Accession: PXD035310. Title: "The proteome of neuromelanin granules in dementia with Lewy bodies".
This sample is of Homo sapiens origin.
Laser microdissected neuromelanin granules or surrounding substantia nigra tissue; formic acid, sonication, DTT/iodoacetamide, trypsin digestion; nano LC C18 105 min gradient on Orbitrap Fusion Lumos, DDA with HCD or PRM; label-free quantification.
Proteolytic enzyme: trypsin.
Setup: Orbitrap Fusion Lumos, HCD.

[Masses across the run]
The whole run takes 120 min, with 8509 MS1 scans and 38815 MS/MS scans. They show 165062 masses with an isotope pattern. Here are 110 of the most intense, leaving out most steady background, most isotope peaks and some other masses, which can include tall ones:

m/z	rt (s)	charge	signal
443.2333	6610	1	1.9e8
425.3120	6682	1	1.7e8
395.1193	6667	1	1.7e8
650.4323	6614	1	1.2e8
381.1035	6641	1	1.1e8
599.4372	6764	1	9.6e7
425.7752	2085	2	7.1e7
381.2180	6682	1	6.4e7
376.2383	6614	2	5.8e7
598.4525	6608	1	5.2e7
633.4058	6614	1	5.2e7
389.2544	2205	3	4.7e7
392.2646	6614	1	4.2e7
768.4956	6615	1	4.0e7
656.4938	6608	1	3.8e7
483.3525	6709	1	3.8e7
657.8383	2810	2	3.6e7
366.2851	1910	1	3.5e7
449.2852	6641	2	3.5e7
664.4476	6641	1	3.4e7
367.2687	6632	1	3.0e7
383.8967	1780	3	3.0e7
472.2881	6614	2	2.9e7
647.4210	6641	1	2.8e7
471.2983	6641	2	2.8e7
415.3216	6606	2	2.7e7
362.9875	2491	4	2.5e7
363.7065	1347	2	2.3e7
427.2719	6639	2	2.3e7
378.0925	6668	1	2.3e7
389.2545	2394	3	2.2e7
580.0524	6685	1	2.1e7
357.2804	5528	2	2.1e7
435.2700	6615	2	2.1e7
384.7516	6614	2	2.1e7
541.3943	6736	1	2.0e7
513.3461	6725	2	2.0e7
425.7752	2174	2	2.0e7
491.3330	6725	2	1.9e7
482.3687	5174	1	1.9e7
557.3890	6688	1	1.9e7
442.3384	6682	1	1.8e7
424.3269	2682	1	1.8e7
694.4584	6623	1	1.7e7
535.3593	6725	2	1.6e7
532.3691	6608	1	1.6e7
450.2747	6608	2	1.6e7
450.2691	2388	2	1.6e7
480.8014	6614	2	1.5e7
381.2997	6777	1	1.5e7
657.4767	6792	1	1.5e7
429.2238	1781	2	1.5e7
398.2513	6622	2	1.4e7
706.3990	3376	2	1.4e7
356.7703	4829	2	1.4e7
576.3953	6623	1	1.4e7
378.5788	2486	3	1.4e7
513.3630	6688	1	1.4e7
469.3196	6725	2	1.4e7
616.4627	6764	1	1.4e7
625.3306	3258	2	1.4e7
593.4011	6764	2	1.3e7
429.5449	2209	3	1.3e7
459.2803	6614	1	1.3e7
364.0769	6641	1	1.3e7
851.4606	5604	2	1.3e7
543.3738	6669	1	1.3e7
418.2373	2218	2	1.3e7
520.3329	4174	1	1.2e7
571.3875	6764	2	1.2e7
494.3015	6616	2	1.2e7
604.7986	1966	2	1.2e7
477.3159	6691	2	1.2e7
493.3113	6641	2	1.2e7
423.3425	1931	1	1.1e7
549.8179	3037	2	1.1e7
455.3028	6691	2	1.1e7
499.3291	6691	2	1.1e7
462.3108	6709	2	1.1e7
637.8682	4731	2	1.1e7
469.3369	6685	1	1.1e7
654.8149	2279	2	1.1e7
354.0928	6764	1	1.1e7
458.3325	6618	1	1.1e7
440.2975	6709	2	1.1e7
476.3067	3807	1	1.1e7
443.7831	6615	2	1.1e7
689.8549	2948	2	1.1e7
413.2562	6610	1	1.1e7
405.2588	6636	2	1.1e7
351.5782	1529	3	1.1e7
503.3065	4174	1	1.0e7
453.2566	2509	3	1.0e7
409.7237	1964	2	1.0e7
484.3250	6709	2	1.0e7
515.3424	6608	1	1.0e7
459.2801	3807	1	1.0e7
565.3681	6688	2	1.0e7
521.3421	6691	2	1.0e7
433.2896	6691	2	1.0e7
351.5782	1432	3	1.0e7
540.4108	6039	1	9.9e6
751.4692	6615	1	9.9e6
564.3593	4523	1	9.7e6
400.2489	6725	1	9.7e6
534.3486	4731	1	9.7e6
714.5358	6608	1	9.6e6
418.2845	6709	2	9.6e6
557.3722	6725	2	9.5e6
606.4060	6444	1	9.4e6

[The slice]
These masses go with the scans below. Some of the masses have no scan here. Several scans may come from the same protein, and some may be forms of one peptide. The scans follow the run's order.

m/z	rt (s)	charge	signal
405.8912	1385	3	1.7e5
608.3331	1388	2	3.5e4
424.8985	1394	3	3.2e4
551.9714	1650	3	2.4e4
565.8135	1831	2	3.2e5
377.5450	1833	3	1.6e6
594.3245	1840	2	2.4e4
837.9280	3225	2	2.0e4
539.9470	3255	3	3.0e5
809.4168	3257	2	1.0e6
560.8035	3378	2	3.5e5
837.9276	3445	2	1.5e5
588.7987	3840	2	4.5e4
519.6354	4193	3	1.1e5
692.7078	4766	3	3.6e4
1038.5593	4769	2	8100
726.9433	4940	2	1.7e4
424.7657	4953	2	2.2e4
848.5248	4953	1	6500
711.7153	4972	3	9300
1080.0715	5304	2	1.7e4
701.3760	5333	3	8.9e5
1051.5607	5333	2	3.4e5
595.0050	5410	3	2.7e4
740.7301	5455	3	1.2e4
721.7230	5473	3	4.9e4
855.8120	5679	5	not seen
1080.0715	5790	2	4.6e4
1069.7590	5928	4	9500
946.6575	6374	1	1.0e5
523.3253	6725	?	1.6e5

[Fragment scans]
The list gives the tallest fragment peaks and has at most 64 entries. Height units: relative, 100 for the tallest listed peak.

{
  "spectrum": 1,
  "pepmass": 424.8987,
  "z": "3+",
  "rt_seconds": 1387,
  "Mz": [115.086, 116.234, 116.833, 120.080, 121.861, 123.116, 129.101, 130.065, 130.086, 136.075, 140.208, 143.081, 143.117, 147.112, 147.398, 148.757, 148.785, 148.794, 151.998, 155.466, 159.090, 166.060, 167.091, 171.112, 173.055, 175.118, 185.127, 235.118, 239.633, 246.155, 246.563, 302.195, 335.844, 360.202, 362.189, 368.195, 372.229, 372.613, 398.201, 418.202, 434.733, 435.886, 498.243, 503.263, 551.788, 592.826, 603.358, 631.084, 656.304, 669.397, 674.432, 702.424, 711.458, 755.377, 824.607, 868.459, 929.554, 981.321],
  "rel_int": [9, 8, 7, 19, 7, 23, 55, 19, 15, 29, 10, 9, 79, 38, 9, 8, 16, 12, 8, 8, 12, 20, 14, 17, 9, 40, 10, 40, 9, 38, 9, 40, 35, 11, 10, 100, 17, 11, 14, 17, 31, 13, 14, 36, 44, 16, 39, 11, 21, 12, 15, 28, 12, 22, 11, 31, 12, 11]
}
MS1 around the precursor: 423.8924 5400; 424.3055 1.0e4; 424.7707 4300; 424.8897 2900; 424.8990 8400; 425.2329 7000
Peak annotations: 143.117 a2 | 171.112 b2 | 175.118 y1 | 246.155 y2 | 335.844 y8^3 | 368.195 y9^3 | 418.202 y3 | 434.733 y7^2 | 503.263 y8^2 | 551.788 y9^2 | 656.304 y5 | 755.377 y6 | 868.459 y7
Interpretation: GIPHLVTHD[+57.0215]AR
Reliability: leaning, 65%
Could also be: GIPHLVTH[+57.0215]DAR (doubtful, 5%)

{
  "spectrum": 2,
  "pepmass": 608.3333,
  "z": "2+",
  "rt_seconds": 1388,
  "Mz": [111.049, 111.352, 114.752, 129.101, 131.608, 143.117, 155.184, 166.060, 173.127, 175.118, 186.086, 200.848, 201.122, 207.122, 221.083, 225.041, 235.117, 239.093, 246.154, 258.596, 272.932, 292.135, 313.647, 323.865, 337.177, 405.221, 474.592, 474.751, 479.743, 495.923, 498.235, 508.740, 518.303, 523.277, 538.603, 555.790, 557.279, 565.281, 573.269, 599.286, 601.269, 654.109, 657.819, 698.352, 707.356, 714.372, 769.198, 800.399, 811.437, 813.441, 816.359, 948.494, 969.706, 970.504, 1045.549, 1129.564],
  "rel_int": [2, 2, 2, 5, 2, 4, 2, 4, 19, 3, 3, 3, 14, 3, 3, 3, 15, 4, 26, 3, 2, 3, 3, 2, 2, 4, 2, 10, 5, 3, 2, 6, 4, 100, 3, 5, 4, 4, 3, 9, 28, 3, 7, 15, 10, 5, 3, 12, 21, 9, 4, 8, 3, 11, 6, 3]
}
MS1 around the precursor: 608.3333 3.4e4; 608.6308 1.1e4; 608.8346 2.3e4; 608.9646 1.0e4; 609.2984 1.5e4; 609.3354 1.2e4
Peak annotations: 143.117 a2 | 173.127 VT-28 internal | 175.118 y1 | 201.122 VT internal | 207.122 PH-28 internal | 235.117 PH internal | 246.154 y2 | 405.221 b4 | 474.751 y8^2 | 498.235 y4 | 518.303 b5 | 523.277 y9^2 | 599.286 y5 | 698.352 y6 | 811.437 y7 | 948.494 y8 | 970.504 b9 | 1045.549 y9
Interpretation: GIPHLVTHDAR
Reliability: confident, 99%

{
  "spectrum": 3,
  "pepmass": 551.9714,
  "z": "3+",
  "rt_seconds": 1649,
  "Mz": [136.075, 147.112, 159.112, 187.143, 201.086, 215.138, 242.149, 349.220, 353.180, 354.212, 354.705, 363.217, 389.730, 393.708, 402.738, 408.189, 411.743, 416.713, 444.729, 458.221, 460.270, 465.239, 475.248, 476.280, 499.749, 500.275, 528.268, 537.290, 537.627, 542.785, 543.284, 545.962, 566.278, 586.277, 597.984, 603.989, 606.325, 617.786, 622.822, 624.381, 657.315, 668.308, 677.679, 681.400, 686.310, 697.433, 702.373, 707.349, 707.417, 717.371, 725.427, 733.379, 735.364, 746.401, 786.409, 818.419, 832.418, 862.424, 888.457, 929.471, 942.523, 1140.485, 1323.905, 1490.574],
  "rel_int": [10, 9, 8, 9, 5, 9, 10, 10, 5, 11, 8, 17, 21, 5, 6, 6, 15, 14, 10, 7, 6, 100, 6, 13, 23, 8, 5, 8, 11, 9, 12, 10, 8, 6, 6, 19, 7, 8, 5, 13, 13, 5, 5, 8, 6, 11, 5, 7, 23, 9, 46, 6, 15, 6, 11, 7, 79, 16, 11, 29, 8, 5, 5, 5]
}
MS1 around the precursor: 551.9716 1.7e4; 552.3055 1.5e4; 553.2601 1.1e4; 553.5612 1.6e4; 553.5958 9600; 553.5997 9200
Peak annotations: 147.112 y1 | 354.212 b6-18^2 | 354.705 b6-17^2 | 363.217 b6^2 | 402.738 b7-18^2 | 408.189 y3 | 411.743 b7^2 | 416.713 y7^2 | 460.270 b8^2 | 465.239 y8^2 | 545.962 p-18^3 | 606.325 y5 | 624.381 b5 | 686.310 PEVVC[+57.0215]T internal | 697.433 a6 | 707.417 b6-18 | 725.427 b6 | 735.364 y6 | 832.418 y7 | 929.471 y8
Interpretation: KRPLETPPEVVC[+57.0215]TK
Reliability: confident, 99%

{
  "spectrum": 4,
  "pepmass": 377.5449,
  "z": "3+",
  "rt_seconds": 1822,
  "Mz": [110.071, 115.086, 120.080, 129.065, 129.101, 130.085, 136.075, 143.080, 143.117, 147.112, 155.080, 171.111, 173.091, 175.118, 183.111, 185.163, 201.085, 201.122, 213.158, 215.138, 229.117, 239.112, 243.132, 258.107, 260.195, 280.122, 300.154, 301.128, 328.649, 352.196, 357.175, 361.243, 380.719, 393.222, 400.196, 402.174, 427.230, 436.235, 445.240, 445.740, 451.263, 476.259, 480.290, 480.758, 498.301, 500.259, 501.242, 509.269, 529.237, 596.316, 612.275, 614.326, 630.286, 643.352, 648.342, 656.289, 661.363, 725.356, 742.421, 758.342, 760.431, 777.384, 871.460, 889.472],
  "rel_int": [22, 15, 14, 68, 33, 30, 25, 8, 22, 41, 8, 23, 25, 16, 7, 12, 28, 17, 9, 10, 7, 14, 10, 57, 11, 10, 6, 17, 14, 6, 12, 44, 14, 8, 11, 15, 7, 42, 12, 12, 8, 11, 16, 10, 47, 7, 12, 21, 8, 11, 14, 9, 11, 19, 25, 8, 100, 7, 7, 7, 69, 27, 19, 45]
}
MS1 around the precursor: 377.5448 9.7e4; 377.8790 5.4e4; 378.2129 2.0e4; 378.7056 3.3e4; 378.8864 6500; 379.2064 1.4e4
Peak annotations: 110.071 imm. H | 129.065 GA internal | 129.101 y1-18 | 130.085 y1-17 | 136.075 imm. Y | 143.117 a2 | 147.112 y1 | 171.111 b2 | 173.091 AE-28 internal | 201.085 AE internal | 201.122 EV-28 internal | 215.138 TL internal | 229.117 EV internal | 239.112 HT internal | 258.107 GAE internal | 260.195 y2 | 300.154 AEV internal | 301.128 YH internal | 352.196 HTL internal | 357.175 GAEV internal | 361.243 y3 | 380.719 y6^2 | 400.196 VYH internal | 402.174 YHT internal | 436.235 y7-18^2 | 445.240 y7^2 | 445.740 y7^2 iso1 | 480.290 y4-18 | 480.758 y8^2 | 498.301 y4 | 500.259 y9-18^2 | 501.242 VYHT internal | 509.269 y9^2 | 529.237 EVYH internal | 643.352 y5-18 | 661.363 y5 | 742.421 y6-18 | 760.431 y6 | 871.460 y7-18 | 889.472 y7
Interpretation: LGAEVYHTLK
Reliability: confident, 99%

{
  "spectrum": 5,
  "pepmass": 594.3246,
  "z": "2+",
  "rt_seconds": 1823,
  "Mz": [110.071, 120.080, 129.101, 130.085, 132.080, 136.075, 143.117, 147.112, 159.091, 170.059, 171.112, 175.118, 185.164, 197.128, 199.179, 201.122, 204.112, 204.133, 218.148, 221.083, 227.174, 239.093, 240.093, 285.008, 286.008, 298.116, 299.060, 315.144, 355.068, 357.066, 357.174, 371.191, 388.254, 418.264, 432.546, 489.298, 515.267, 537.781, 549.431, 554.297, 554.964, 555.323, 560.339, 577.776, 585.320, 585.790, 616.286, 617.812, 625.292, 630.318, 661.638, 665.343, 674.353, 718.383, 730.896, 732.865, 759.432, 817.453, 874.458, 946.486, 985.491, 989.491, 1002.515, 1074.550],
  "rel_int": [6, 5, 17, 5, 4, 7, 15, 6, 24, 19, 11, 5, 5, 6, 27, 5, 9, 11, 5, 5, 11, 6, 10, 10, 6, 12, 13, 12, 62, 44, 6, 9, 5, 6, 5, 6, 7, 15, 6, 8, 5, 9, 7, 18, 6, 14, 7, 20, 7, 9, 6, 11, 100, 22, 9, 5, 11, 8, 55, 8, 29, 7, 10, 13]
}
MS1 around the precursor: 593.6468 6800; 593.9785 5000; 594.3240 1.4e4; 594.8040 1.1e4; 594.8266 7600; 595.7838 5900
Peak annotations: 110.071 imm. H | 129.101 y1-18 | 130.085 y1-17 | 136.075 imm. Y | 143.117 a2 | 147.112 y1 | 171.112 b2 | 371.191 b4 | 537.781 y9^2 | 555.323 y4 | 585.320 p-18^2 | 718.383 y5 | 817.453 y6 | 946.486 y7 | 1074.550 y9
Interpretation: LGAEVYH[+57.0215]TLK
Reliability: tentative, 45%

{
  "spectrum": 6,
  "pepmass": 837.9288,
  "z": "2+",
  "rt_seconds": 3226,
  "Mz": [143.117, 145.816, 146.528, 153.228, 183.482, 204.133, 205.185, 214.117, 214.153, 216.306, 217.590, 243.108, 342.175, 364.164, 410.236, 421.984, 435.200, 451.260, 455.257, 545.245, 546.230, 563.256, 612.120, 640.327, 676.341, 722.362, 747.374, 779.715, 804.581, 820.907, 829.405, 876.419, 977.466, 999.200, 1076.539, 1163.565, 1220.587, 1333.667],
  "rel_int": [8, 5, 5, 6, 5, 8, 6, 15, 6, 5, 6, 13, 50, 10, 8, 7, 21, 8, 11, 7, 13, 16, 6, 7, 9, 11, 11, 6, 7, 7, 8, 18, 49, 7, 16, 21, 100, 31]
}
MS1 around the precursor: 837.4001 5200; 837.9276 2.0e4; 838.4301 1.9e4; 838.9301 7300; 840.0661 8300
Peak annotations: nothing assigned
Interpretation: no confident match

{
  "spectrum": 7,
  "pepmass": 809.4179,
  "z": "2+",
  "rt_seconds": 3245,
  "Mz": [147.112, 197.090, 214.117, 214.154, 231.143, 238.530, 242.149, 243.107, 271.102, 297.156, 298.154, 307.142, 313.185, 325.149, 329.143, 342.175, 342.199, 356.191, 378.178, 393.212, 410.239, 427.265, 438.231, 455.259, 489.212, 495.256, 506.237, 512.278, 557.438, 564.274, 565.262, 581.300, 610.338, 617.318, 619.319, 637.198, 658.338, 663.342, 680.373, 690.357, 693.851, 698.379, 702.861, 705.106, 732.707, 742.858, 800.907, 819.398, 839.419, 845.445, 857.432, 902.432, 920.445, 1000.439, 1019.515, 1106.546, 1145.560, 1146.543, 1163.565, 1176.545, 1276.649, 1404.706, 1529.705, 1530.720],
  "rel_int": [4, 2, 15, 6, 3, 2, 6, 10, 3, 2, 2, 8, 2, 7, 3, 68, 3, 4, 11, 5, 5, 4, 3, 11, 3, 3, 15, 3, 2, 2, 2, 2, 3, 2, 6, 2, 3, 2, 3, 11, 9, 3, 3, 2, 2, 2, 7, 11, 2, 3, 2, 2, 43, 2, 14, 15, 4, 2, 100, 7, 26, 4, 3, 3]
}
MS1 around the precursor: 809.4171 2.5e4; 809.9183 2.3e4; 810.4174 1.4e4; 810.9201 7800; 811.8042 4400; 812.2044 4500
Peak annotations: 147.112 y1 | 197.090 b2-17 | 214.117 b2 | 214.154 QI-28 internal | 242.149 QI internal | 243.107 NQ internal | 307.142 y2 | 313.185 AIQ internal | 325.149 b3-17 | 342.175 b3 | 356.191 NQI internal | 378.178 y3 | 427.265 a4 | 438.231 b4-17 | 455.259 b4 | 489.212 y4-17 | 495.256 b5-17 | 506.237 y4 | 512.278 b5 | 581.300 b6-18 | 619.319 y5 | 680.373 b7-18 | 690.357 y6 | 693.851 y13-18^2 | 698.379 b7 | 702.861 y13^2 | 819.398 y7 | 902.432 y8-18 | 920.445 y8 | 1019.515 y9 | 1106.546 y10 | 1145.560 y11-18 | 1146.543 y11-17 | 1163.565 y11 | 1276.649 y12 | 1404.706 y13
Interpretation: VNQIGSVTEAIQAC[+57.0215]K
Reliability: confident, 99%

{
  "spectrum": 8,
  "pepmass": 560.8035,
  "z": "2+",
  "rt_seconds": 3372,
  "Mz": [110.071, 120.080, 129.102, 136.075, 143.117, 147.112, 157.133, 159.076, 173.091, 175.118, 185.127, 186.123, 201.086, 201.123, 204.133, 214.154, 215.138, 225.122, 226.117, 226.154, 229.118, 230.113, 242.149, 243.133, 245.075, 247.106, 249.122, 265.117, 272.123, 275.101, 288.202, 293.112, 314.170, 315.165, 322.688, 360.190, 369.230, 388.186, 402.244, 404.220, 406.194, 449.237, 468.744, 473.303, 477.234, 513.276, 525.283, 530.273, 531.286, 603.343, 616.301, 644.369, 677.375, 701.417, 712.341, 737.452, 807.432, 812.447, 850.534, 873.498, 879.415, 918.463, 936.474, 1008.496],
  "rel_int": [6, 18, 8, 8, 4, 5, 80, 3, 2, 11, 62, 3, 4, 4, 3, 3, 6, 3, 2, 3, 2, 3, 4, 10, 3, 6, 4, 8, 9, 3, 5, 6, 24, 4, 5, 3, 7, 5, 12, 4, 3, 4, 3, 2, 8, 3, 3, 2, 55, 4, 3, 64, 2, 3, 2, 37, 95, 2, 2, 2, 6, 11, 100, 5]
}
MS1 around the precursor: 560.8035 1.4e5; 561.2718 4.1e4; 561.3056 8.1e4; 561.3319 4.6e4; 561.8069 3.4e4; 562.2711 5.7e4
Peak annotations: 136.075 imm. Y | 157.133 a2 | 175.118 y1 | 185.127 b2 | 215.138 LE-28 internal | 225.122 LE-18 internal | 243.133 LE internal | 265.117 EY-28 internal | 275.101 EY-18 internal | 288.202 y2 | 293.112 EY internal | 314.170 b3 | 322.688 y5^2 | 388.186 LEY-18 internal | 402.244 y3 | 404.220 y6^2 | 406.194 LEY internal | 449.237 a4 | 468.744 y7^2 | 477.234 b4 | 513.276 y4-18 | 525.283 y8^2 | 531.286 y4 | 644.369 y5 | 807.432 y6 | 918.463 y7-18 | 936.474 y7
Interpretation: ALEYIENLR
Reliability: confident, 99%

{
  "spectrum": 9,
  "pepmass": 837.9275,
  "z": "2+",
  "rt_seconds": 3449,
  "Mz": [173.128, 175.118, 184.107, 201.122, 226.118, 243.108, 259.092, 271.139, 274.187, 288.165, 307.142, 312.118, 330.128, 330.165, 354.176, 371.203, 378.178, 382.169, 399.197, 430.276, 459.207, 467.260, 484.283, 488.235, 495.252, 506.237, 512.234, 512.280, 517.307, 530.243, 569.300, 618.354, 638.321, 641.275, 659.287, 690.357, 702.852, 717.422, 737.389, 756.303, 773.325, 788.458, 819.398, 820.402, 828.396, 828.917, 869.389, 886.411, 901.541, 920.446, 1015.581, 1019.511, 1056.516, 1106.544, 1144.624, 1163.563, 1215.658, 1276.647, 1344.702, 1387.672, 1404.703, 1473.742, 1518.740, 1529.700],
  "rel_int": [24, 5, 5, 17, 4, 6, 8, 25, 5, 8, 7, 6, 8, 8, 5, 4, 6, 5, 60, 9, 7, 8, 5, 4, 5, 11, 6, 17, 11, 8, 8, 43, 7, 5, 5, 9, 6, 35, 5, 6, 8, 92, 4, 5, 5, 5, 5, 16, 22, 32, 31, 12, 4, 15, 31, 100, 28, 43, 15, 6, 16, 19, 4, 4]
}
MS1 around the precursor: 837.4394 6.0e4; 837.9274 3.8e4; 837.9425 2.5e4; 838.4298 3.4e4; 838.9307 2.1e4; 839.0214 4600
Against scan 7, the neutral mass is about 57.02 Da heavier. Shared peaks include that scan's y7, y8, y9, y10, y11, y12, y13 and y13^2. Moved by the same mass: scan 7's b2 to 271.139, b3 to 399.197, b4 to 512.280, b5 to 569.300.
Peak annotations: 173.128 VT-28 internal | 201.122 VT internal | 243.108 NQ internal | 271.139 b2 | 307.142 y2 | 330.165 VTE internal | 371.203 a3 | 378.178 y3 | 382.169 b3-17 | 399.197 b3 | 484.283 a4 | 495.252 b4-17 | 506.237 y4 | 512.280 b4 | 569.300 b5 | 638.321 b6-18 | 690.357 y6 | 702.852 y13^2 | 737.389 b7-18 | 819.398 y7 | 828.917 p-18^2 | 920.446 y8 | 1019.511 y9 | 1056.516 b10 | 1106.544 y10 | 1163.563 y11 | 1276.647 y12 | 1387.672 y13-17 | 1404.703 y13 | 1518.740 y14
Interpretation: [+57.0215]-VNQIGSVTEAIQAC[+57.0215]K
Reliability: leaning, 70%

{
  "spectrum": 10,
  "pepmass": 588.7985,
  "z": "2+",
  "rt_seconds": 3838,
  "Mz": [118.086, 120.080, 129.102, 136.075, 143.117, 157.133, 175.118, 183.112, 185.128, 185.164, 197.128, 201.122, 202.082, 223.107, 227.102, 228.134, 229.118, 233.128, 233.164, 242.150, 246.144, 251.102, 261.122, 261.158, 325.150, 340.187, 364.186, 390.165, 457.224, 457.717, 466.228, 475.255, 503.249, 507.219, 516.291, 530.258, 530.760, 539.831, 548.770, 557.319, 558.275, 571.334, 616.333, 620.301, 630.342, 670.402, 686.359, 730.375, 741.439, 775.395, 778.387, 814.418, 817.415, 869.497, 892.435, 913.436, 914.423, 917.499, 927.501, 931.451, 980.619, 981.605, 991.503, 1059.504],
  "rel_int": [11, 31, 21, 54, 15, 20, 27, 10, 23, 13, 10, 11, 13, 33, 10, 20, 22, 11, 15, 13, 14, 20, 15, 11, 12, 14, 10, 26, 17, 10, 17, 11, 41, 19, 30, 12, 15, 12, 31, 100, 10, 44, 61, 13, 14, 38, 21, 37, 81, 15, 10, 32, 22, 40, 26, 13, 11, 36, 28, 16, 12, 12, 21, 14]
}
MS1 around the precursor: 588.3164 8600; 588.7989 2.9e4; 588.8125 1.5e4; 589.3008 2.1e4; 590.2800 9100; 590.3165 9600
Peak annotations: 118.086 y1 | 136.075 imm. Y | 228.134 y2-18 | 229.118 y2-17 | 233.128 a2 | 246.144 y2 | 261.122 b2 | 340.187 PEI internal | 390.165 b3 | 475.255 a4 | 503.249 b4 | 616.333 b5 | 730.375 b6 | 913.436 b8-18 | 914.423 b8-17 | 931.451 b8 | 1059.504 b9
Interpretation: YPEIINSNQV
Reliability: fairly confident, 90%
Could also be: PYEIINSNQV (doubtful, 10%)

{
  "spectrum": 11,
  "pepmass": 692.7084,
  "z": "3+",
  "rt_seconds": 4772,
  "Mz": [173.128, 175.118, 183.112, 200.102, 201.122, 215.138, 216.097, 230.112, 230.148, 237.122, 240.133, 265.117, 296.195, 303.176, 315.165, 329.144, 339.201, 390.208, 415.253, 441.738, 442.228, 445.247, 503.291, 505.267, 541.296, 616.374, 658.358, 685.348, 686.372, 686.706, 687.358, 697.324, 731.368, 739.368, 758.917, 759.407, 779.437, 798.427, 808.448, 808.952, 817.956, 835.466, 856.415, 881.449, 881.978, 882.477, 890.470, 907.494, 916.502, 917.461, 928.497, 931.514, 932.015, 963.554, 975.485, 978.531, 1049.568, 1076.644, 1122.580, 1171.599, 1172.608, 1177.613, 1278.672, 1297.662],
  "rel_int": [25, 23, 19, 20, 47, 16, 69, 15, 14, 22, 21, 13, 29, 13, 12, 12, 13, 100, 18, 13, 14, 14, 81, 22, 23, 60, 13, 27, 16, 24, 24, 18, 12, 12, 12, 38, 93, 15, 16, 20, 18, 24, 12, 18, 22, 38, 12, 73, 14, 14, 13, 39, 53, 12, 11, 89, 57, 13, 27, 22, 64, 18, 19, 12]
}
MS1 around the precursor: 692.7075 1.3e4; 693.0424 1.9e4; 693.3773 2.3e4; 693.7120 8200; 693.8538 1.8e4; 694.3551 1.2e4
Peak annotations: 173.128 a2 | 175.118 y1 | 183.112 b2-18 | 200.102 QA internal | 201.122 b2 | 215.138 TI internal | 216.097 SQ internal | 230.112 TQ internal | 240.133 PAA internal | 296.195 b3-18 | 303.176 y2 | 390.208 y3 | 415.253 b4 | 445.247 y7-18^2 | 503.291 y4 | 541.296 b6-18 | 616.374 y5 | 686.706 p-18^3 | 759.407 y14^2 | 779.437 y6 | 798.427 b9 | 890.470 y7-17 | 907.494 y7 | 978.531 y8 | 1049.568 y9 | 1278.672 y11 | 1297.662 b14
Interpretation: VTITGSPAATQAAQYLISQR
Reliability: confident, 99%

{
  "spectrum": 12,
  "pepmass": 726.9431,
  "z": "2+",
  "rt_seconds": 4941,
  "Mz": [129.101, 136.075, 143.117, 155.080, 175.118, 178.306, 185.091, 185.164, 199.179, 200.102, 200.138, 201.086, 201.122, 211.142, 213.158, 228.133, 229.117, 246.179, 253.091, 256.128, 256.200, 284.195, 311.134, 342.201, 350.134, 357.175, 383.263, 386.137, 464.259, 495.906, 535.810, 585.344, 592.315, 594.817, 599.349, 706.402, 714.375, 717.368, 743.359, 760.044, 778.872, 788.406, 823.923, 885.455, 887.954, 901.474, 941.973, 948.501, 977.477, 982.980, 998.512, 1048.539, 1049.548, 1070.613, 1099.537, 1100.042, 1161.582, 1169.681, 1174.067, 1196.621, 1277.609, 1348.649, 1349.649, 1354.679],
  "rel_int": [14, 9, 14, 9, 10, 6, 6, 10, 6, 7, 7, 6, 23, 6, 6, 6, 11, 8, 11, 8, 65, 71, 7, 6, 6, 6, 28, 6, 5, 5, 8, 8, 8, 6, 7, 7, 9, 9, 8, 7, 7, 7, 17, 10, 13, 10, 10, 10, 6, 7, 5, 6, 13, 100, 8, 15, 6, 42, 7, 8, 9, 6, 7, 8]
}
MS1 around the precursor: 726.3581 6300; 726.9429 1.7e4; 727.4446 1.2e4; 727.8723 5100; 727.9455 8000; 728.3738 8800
Peak annotations: nothing assigned
Interpretation: not identified

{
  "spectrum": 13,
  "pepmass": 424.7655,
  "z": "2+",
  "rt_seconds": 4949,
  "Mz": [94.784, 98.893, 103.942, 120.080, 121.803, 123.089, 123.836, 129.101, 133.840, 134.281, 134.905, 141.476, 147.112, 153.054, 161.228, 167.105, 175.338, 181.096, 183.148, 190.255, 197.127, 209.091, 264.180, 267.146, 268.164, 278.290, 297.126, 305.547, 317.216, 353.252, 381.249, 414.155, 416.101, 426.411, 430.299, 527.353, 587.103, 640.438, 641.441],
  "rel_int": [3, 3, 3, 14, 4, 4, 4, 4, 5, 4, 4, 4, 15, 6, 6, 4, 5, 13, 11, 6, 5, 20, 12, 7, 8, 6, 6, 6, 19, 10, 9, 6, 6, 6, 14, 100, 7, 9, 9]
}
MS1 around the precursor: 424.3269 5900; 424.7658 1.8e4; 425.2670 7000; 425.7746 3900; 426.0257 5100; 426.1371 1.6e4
Peak annotations: 129.101 y1-18 | 147.112 y1 | 181.096 a2 | 209.091 b2 | 264.180 y5^2 | 268.164 PLG internal | 317.216 y3 | 381.249 LPLG internal | 430.299 y4 | 527.353 y5 | 640.438 y6
Interpretation: [-17.0265]-QPLPLGIK
Reliability: confident, 98%

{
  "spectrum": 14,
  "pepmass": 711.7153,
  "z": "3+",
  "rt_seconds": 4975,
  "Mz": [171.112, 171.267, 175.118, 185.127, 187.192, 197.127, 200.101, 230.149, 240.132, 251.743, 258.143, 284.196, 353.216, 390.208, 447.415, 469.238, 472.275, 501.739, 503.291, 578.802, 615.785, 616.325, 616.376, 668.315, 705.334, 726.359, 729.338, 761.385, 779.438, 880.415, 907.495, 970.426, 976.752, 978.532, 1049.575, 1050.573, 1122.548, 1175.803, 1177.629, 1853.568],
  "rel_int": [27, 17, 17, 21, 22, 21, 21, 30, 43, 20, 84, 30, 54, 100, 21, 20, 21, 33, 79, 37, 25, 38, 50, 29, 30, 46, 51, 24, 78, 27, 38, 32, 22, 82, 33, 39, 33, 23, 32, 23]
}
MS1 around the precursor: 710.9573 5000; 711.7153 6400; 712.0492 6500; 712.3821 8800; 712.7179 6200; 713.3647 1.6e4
Compared with scan 11, the neutral mass is about 57.02 Da heavier. The peaks in common include that scan's y1, y3, y4, y5, y6, y7, y8 and y9. Shifted by that mass: that scan's b2 to 258.143, b4 to 472.275.
Peak annotations: 175.118 y1 | 200.101 QA internal | 230.149 a2 | 240.132 b2-18 | 258.143 b2 | 353.216 b3-18 | 390.208 y3 | 469.238 PAATQ internal | 472.275 b4 | 503.291 y4 | 616.325 b6 | 616.376 y5 | 779.438 y6 | 907.495 y7 | 978.532 y8 | 1049.575 y9 | 1050.573 y9 iso1 | 1177.629 y10
Interpretation: [+57.0215]-VTITGSPAATQAAQYLISQR
Reliability: leaning, 75%

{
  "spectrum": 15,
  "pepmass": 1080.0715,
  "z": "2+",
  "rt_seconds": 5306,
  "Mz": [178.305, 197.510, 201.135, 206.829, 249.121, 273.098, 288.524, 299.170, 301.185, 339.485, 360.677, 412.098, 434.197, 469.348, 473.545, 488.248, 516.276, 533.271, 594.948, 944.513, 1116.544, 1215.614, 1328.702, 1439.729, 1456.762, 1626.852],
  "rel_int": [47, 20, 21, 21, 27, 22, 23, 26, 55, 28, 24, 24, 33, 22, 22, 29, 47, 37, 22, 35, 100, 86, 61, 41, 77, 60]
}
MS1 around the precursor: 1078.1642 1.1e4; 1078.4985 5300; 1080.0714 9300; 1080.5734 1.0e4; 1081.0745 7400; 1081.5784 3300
Peak annotations: nothing assigned
Interpretation: unidentified

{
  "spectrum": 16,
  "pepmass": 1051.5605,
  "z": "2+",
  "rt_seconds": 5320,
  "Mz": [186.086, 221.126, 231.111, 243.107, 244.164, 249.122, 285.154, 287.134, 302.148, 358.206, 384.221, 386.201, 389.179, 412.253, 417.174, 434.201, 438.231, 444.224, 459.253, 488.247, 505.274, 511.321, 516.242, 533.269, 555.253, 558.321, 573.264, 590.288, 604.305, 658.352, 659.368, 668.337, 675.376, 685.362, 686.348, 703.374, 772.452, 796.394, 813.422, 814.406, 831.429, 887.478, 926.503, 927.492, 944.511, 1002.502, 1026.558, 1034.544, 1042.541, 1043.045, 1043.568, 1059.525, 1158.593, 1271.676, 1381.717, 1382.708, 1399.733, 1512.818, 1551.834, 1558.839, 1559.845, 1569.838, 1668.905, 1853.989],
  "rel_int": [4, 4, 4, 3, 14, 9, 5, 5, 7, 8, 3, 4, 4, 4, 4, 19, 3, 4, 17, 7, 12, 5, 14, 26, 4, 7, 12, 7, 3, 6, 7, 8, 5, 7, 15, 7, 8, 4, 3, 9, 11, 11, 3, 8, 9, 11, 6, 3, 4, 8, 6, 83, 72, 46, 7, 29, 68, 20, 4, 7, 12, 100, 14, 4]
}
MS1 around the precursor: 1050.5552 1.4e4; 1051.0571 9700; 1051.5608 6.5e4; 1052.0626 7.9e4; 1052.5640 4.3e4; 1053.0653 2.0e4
Peak annotations: 186.086 AN internal | 221.126 a2 | 231.111 b2-18 | 244.164 y2 | 249.122 b2 | 285.154 ANV internal | 287.134 TAN internal | 302.148 b3-18 | 358.206 y3 | 384.221 NVGI internal | 386.201 TANV internal | 412.253 GIQI internal | 417.174 b4-17 | 434.201 b4 | 459.253 y4 | 505.274 a5 | 516.242 b5-17 | 533.269 b5 | 558.321 y5 | 573.264 b6-17 | 590.288 b6 | 659.368 y6 | 675.376 a7 | 685.362 b7-18 | 686.348 b7-17 | 703.374 b7 | 772.452 y7 | 813.422 b8-18 | 814.406 b8-17 | 831.429 b8 | 887.478 y8 | 926.503 b9-18 | 927.492 y18^2 | 944.511 b9 | 1002.502 y9 | 1026.558 b10-17 | 1042.541 p-18^2 | 1043.045 p-17^2 | 1059.525 y10 | 1158.593 y11 | 1271.676 y12 | 1381.717 y13-18 | 1382.708 y13-17 | 1399.733 y13 | 1512.818 y14 | 1551.834 y15-18 | 1569.838 y15 | 1668.905 y16 | 1853.989 y18
Interpretation: FTANVGIQIVGDDLTVTNPK
Reliability: confident, 99%

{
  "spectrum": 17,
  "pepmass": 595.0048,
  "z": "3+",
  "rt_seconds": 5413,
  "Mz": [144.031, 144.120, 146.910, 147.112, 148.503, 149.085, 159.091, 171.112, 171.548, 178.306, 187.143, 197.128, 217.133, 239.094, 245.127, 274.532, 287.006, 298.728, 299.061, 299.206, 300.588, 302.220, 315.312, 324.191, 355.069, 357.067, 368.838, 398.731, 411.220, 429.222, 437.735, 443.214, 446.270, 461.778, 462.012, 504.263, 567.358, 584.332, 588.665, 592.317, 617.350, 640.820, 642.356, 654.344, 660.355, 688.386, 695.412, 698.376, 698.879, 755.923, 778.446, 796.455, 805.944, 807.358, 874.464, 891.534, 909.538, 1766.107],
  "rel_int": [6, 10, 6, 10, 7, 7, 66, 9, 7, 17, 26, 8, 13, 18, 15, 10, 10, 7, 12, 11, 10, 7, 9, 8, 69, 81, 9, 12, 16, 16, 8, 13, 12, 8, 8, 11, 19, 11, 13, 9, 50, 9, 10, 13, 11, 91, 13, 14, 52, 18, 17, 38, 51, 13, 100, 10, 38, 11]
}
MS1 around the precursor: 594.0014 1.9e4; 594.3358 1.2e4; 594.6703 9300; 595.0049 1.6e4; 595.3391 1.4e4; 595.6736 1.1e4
Peak annotations: 147.112 y1 | 159.091 imm. W | 171.112 b1 | 197.128 PV internal | 299.206 b2 | 398.731 b7^2 | 411.220 PVVD internal | 429.222 y7-17^2 | 437.735 y7^2 | 443.214 ALEE internal | 446.270 b8-18^2 | 504.263 y4 | 617.350 y5 | 688.386 y6 | 778.446 b7-18 | 796.455 b7 | 874.464 y7 | 891.534 b8-18 | 909.538 b8
Interpretation: [+57.0215]-IKPVVDSLWALEEVK
Reliability: leaning, 80%
Could also be: IK[+57.0215]PVVDSLWALEEVK (doubtful, 5%)

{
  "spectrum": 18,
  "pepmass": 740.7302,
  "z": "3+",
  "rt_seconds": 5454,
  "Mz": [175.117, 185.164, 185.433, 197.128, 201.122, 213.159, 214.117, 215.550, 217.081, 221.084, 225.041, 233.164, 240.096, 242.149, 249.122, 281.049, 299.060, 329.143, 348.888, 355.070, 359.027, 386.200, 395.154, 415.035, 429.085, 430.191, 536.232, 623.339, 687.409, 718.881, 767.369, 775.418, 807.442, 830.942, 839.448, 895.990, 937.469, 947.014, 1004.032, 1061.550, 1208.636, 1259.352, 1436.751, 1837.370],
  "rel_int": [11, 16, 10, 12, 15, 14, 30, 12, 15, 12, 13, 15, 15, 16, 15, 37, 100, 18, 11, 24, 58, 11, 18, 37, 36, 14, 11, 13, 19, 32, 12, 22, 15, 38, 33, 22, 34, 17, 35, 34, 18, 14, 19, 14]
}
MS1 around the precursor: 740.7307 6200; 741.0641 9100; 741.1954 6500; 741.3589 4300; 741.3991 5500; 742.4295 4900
Peak annotations: 214.117 b2 | 329.143 b3 | 430.191 b4 | 623.339 y5 | 718.881 y12^2 | 775.418 y13^2 | 830.942 y14-17^2 | 839.448 y14^2 | 895.990 y15^2 | 1004.032 y17^2 | 1208.636 y10 | 1436.751 y12
Interpretation: VNDTIQIDLETGK[+57.0215]ITDFIK
Reliability: doubtful, 20%
Could also be: VNDTIQIDLE[+57.0215]TGKITDFIK (doubtful, 15%)

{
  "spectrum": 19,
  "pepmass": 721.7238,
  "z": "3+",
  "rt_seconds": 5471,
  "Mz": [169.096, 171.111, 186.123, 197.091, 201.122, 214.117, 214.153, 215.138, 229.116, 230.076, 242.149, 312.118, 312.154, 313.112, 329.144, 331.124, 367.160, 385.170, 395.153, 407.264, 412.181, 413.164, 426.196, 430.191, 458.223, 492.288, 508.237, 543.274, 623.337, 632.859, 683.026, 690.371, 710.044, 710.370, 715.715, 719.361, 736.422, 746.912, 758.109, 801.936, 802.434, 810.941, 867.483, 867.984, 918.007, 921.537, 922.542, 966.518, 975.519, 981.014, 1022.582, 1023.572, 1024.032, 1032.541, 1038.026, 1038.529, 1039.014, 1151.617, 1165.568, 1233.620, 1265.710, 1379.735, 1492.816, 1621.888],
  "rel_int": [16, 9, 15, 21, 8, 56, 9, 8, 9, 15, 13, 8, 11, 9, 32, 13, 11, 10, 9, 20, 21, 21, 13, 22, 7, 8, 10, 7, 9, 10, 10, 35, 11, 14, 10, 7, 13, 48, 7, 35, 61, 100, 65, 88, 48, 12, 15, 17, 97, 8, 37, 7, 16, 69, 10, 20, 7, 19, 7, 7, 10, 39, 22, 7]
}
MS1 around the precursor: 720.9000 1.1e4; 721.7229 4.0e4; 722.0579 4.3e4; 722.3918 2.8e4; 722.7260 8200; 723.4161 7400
Peak annotations: 186.123 a2 | 197.091 b2-17 | 201.122 ID-28 internal | 214.117 b2 | 214.153 IQ-28 internal | 215.138 TI internal | 229.116 ID internal | 230.076 ND internal | 242.149 IQ internal | 312.118 b3-17 | 313.112 NDT-18 internal | 329.144 b3 | 331.124 NDT internal | 407.264 y3 | 412.181 b4-18 | 413.164 b4-17 | 430.191 b4 | 458.223 DTIQ internal | 543.274 b5 | 623.337 y5 | 632.859 y11^2 | 690.371 y12^2 | 715.715 p-18^3 | 736.422 y6 | 746.912 y13^2 | 801.936 y14-18^2 | 802.434 y14-17^2 | 810.941 y14^2 | 867.483 y15^2 | 867.984 y15^2 iso1 | 918.007 y16^2 | 921.537 y8 | 966.518 y17-18^2 | 975.519 y17^2 | 1022.582 y9 | 1024.032 y18-17^2 | 1032.541 y18^2 | 1151.617 y10 | 1379.735 y12 | 1492.816 y13
Interpretation: VNDTIQIDLETGKITDFIK
Reliability: confident, 99%

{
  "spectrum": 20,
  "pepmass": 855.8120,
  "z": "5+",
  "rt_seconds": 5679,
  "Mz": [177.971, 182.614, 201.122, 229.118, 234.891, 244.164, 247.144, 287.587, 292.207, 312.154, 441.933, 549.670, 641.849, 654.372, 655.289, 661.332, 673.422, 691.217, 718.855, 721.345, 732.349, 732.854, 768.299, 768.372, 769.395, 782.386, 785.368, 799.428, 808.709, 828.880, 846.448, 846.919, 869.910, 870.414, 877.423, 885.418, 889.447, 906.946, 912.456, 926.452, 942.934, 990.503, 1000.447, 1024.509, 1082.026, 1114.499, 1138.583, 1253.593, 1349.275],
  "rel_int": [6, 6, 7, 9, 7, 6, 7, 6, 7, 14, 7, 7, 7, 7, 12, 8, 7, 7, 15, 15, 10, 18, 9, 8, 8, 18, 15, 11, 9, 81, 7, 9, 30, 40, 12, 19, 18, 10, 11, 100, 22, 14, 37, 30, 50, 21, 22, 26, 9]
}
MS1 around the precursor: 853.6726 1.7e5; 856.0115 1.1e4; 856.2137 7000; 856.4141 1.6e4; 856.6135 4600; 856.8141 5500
Peak annotations: 201.122 IS internal | 229.118 VE internal | 312.154 PVD internal | 655.289 PVDLDD internal | 785.368 y13^2 | 808.709 y21^3 | 828.880 y14^2 | 869.910 b16^2 | 870.414 b16^2 iso1 | 885.418 y15^2 | 889.447 y7 | 926.452 b17^2 | 942.934 y16^2 | 1000.447 y17^2 | 1024.509 b19^2 | 1082.026 b20^2 | 1114.499 y19^2 | 1253.593 b23^2
Interpretation: TGEKPNGSVEPERELDLPVDLDDISEADLDHPDLFQNR
Reliability: fairly confident, 90%

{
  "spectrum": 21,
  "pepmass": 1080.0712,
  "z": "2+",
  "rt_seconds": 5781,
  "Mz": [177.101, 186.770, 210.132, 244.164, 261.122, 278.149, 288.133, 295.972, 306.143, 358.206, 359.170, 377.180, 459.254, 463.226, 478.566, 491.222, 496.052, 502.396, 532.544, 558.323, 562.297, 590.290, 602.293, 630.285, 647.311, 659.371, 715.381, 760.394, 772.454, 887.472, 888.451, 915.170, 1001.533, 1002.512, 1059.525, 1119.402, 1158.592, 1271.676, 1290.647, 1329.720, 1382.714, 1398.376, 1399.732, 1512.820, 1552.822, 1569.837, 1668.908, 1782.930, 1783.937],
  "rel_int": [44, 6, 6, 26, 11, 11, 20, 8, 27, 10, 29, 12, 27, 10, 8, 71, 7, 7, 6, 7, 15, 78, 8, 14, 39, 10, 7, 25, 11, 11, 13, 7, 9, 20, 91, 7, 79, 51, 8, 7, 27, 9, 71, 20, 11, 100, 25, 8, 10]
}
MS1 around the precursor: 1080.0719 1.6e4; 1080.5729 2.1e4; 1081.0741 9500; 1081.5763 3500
Relative to scan 16, this peptide measures about 57.02 Da heavier. Recurring here: that scan's y9, y10, y11, y12, y13, y14, y15 and y16. Shifted by that mass: that scan's b2 to 306.143, b4 to 491.222, b5 to 590.290, b6 to 647.311, b7 to 760.394.
Peak annotations: 177.101 a1 | 244.164 y2 | 278.149 a2 | 288.133 b2-18 | 306.143 b2 | 358.206 y3 | 359.170 b3-18 | 377.180 b3 | 459.254 y4 | 463.226 a4 | 491.222 b4 | 558.323 y5 | 562.297 a5 | 590.290 b5 | 630.285 b6-17 | 647.311 b6 | 659.371 y6 | 760.394 b7 | 772.454 y7 | 887.472 y8 | 888.451 b8 | 1001.533 b9 | 1002.512 y9 | 1059.525 y10 | 1158.592 y11 | 1271.676 y12 | 1382.714 y13-17 | 1399.732 y13 | 1512.820 y14 | 1552.822 y15-17 | 1569.837 y15 | 1668.908 y16
Interpretation: [+57.0215]-FTANVGIQIVGDDLTVTNPK
Reliability: leaning, 65%

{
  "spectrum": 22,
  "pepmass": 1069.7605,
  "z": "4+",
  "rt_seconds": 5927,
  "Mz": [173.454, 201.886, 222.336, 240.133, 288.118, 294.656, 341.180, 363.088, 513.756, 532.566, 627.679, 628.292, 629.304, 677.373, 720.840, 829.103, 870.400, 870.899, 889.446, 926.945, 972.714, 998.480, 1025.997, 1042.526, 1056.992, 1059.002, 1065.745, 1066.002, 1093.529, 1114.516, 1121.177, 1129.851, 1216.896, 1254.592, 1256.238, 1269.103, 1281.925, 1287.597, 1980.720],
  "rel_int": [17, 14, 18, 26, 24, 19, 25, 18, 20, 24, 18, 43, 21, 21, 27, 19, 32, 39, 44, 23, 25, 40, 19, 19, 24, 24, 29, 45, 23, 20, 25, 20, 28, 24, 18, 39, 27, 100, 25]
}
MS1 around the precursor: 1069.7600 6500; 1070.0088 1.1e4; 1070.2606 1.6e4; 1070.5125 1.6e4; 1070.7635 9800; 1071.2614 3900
Compared with scan 20, this peptide measures about 0.99 Da heavier. The peaks in common include scan 20's y7 and y19^2. Shifted by that mass, divided by the ion's charge: scan 20's b16^2 to 870.400, b17^2 to 926.945.
Peak annotations: 288.118 b3 | 341.180 KPN[+0.9840] internal | 513.756 y8^2 | 628.292 b6 | 677.373 y5 | 720.840 y12^2 | 870.400 b16^2 | 870.899 b16^2 iso1 | 889.446 y7 | 926.945 b17^2 | 1056.992 y18^2 | 1114.516 y19^2 | 1129.851 b31^3 | 1216.896 y32^3 | 1269.103 y22^2 | 1287.597 y34^3
Interpretation: TGEKPN[+0.9840]GSVEPERELDLPVDLDDISEADLDHPDLFQNR
Reliability: leaning, 80%

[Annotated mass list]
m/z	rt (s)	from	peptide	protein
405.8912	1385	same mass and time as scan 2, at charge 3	GIPHLVTHDAR	RPS4X (or a close relative)
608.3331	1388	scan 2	GIPHLVTHDAR	RPS4X (or a close relative)
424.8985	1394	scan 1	GIPHLVTHD[+57.0215]AR (uncertain)	RPS4X (or a close relative), if the peptide is right
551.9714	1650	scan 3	KRPLETPPEVVC[+57.0215]TK	NOVA2
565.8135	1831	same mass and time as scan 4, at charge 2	LGAEVYHTLK	ENO2
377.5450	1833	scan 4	LGAEVYHTLK	ENO2
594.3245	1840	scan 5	LGAEVYH[+57.0215]TLK (only a guess)	ENO2, if the peptide is right
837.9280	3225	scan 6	unassigned	-
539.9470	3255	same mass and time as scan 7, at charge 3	VNQIGSVTEAIQAC[+57.0215]K	ENO2
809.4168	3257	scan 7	VNQIGSVTEAIQAC[+57.0215]K	ENO2
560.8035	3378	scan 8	ALEYIENLR	SCG2
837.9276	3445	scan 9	[+57.0215]-VNQIGSVTEAIQAC[+57.0215]K (uncertain)	ENO2, if the peptide is right
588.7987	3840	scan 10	YPEIINSNQV	SCG2
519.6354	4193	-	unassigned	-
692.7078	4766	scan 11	VTITGSPAATQAAQYLISQR	NOVA2
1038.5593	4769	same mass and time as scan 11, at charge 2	VTITGSPAATQAAQYLISQR	NOVA2
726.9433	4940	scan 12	unassigned	-
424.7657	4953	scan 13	[-17.0265]-QPLPLGIK	PALM (or a close relative)
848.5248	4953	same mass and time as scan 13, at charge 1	[-17.0265]-QPLPLGIK	PALM (or a close relative)
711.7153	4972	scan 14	[+57.0215]-VTITGSPAATQAAQYLISQR (uncertain)	NOVA2, if the peptide is right
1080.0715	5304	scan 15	unassigned	-
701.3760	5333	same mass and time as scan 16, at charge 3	FTANVGIQIVGDDLTVTNPK	ENO2
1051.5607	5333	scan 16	FTANVGIQIVGDDLTVTNPK	ENO2
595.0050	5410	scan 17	[+57.0215]-IKPVVDSLWALEEVK (site uncertain)	VAT1L
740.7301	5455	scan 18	VNDTIQIDLETGK[+57.0215]ITDFIK (only a guess)	RPS4X, if the peptide is right
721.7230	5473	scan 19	VNDTIQIDLETGKITDFIK	RPS4X
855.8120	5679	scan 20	TGEKPNGSVEPERELDLPVDLDDISEADLDHPDLFQNR	SCG2
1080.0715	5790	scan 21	[+57.0215]-FTANVGIQIVGDDLTVTNPK (uncertain)	ENO2, if the peptide is right
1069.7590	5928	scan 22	TGEKPN[+0.9840]GSVEPERELDLPVDLDDISEADLDHPDLFQNR (uncertain)	SCG2, if the peptide is right
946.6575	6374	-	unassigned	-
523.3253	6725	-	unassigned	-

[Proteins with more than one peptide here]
- Scans 2 and 19: 2 peptides of Small ribosomal subunit protein eS4, X isoform (RPS4X, P62701). These scans cover residues 135-145 and 156-174 of its 263 residues. 1 of the peptides could also come from a close relative. Scans 1 and 18 may belong here too.
- Scans 3 and 11: 2 peptides of RNA-binding protein Nova-2 (NOVA2, Q9UNW9). These scans cover residues 10-23 and 457-476 of its 492 residues. Scan 14 may belong here too.
- Scans 4, 7 and 16: 3 peptides of Gamma-enolase (ENO2, P09104). These scans cover residues 184-193, 307-326 and 344-358 of its 434 residues. Scans 5, 9 and 21 may belong here too.
- Scans 8, 10 and 20: 3 peptides of Secretogranin-2 (SCG2, P13521). These scans cover residues 58-66, 371-408 and 515-524 of its 617 residues. Scan 22 may belong here too.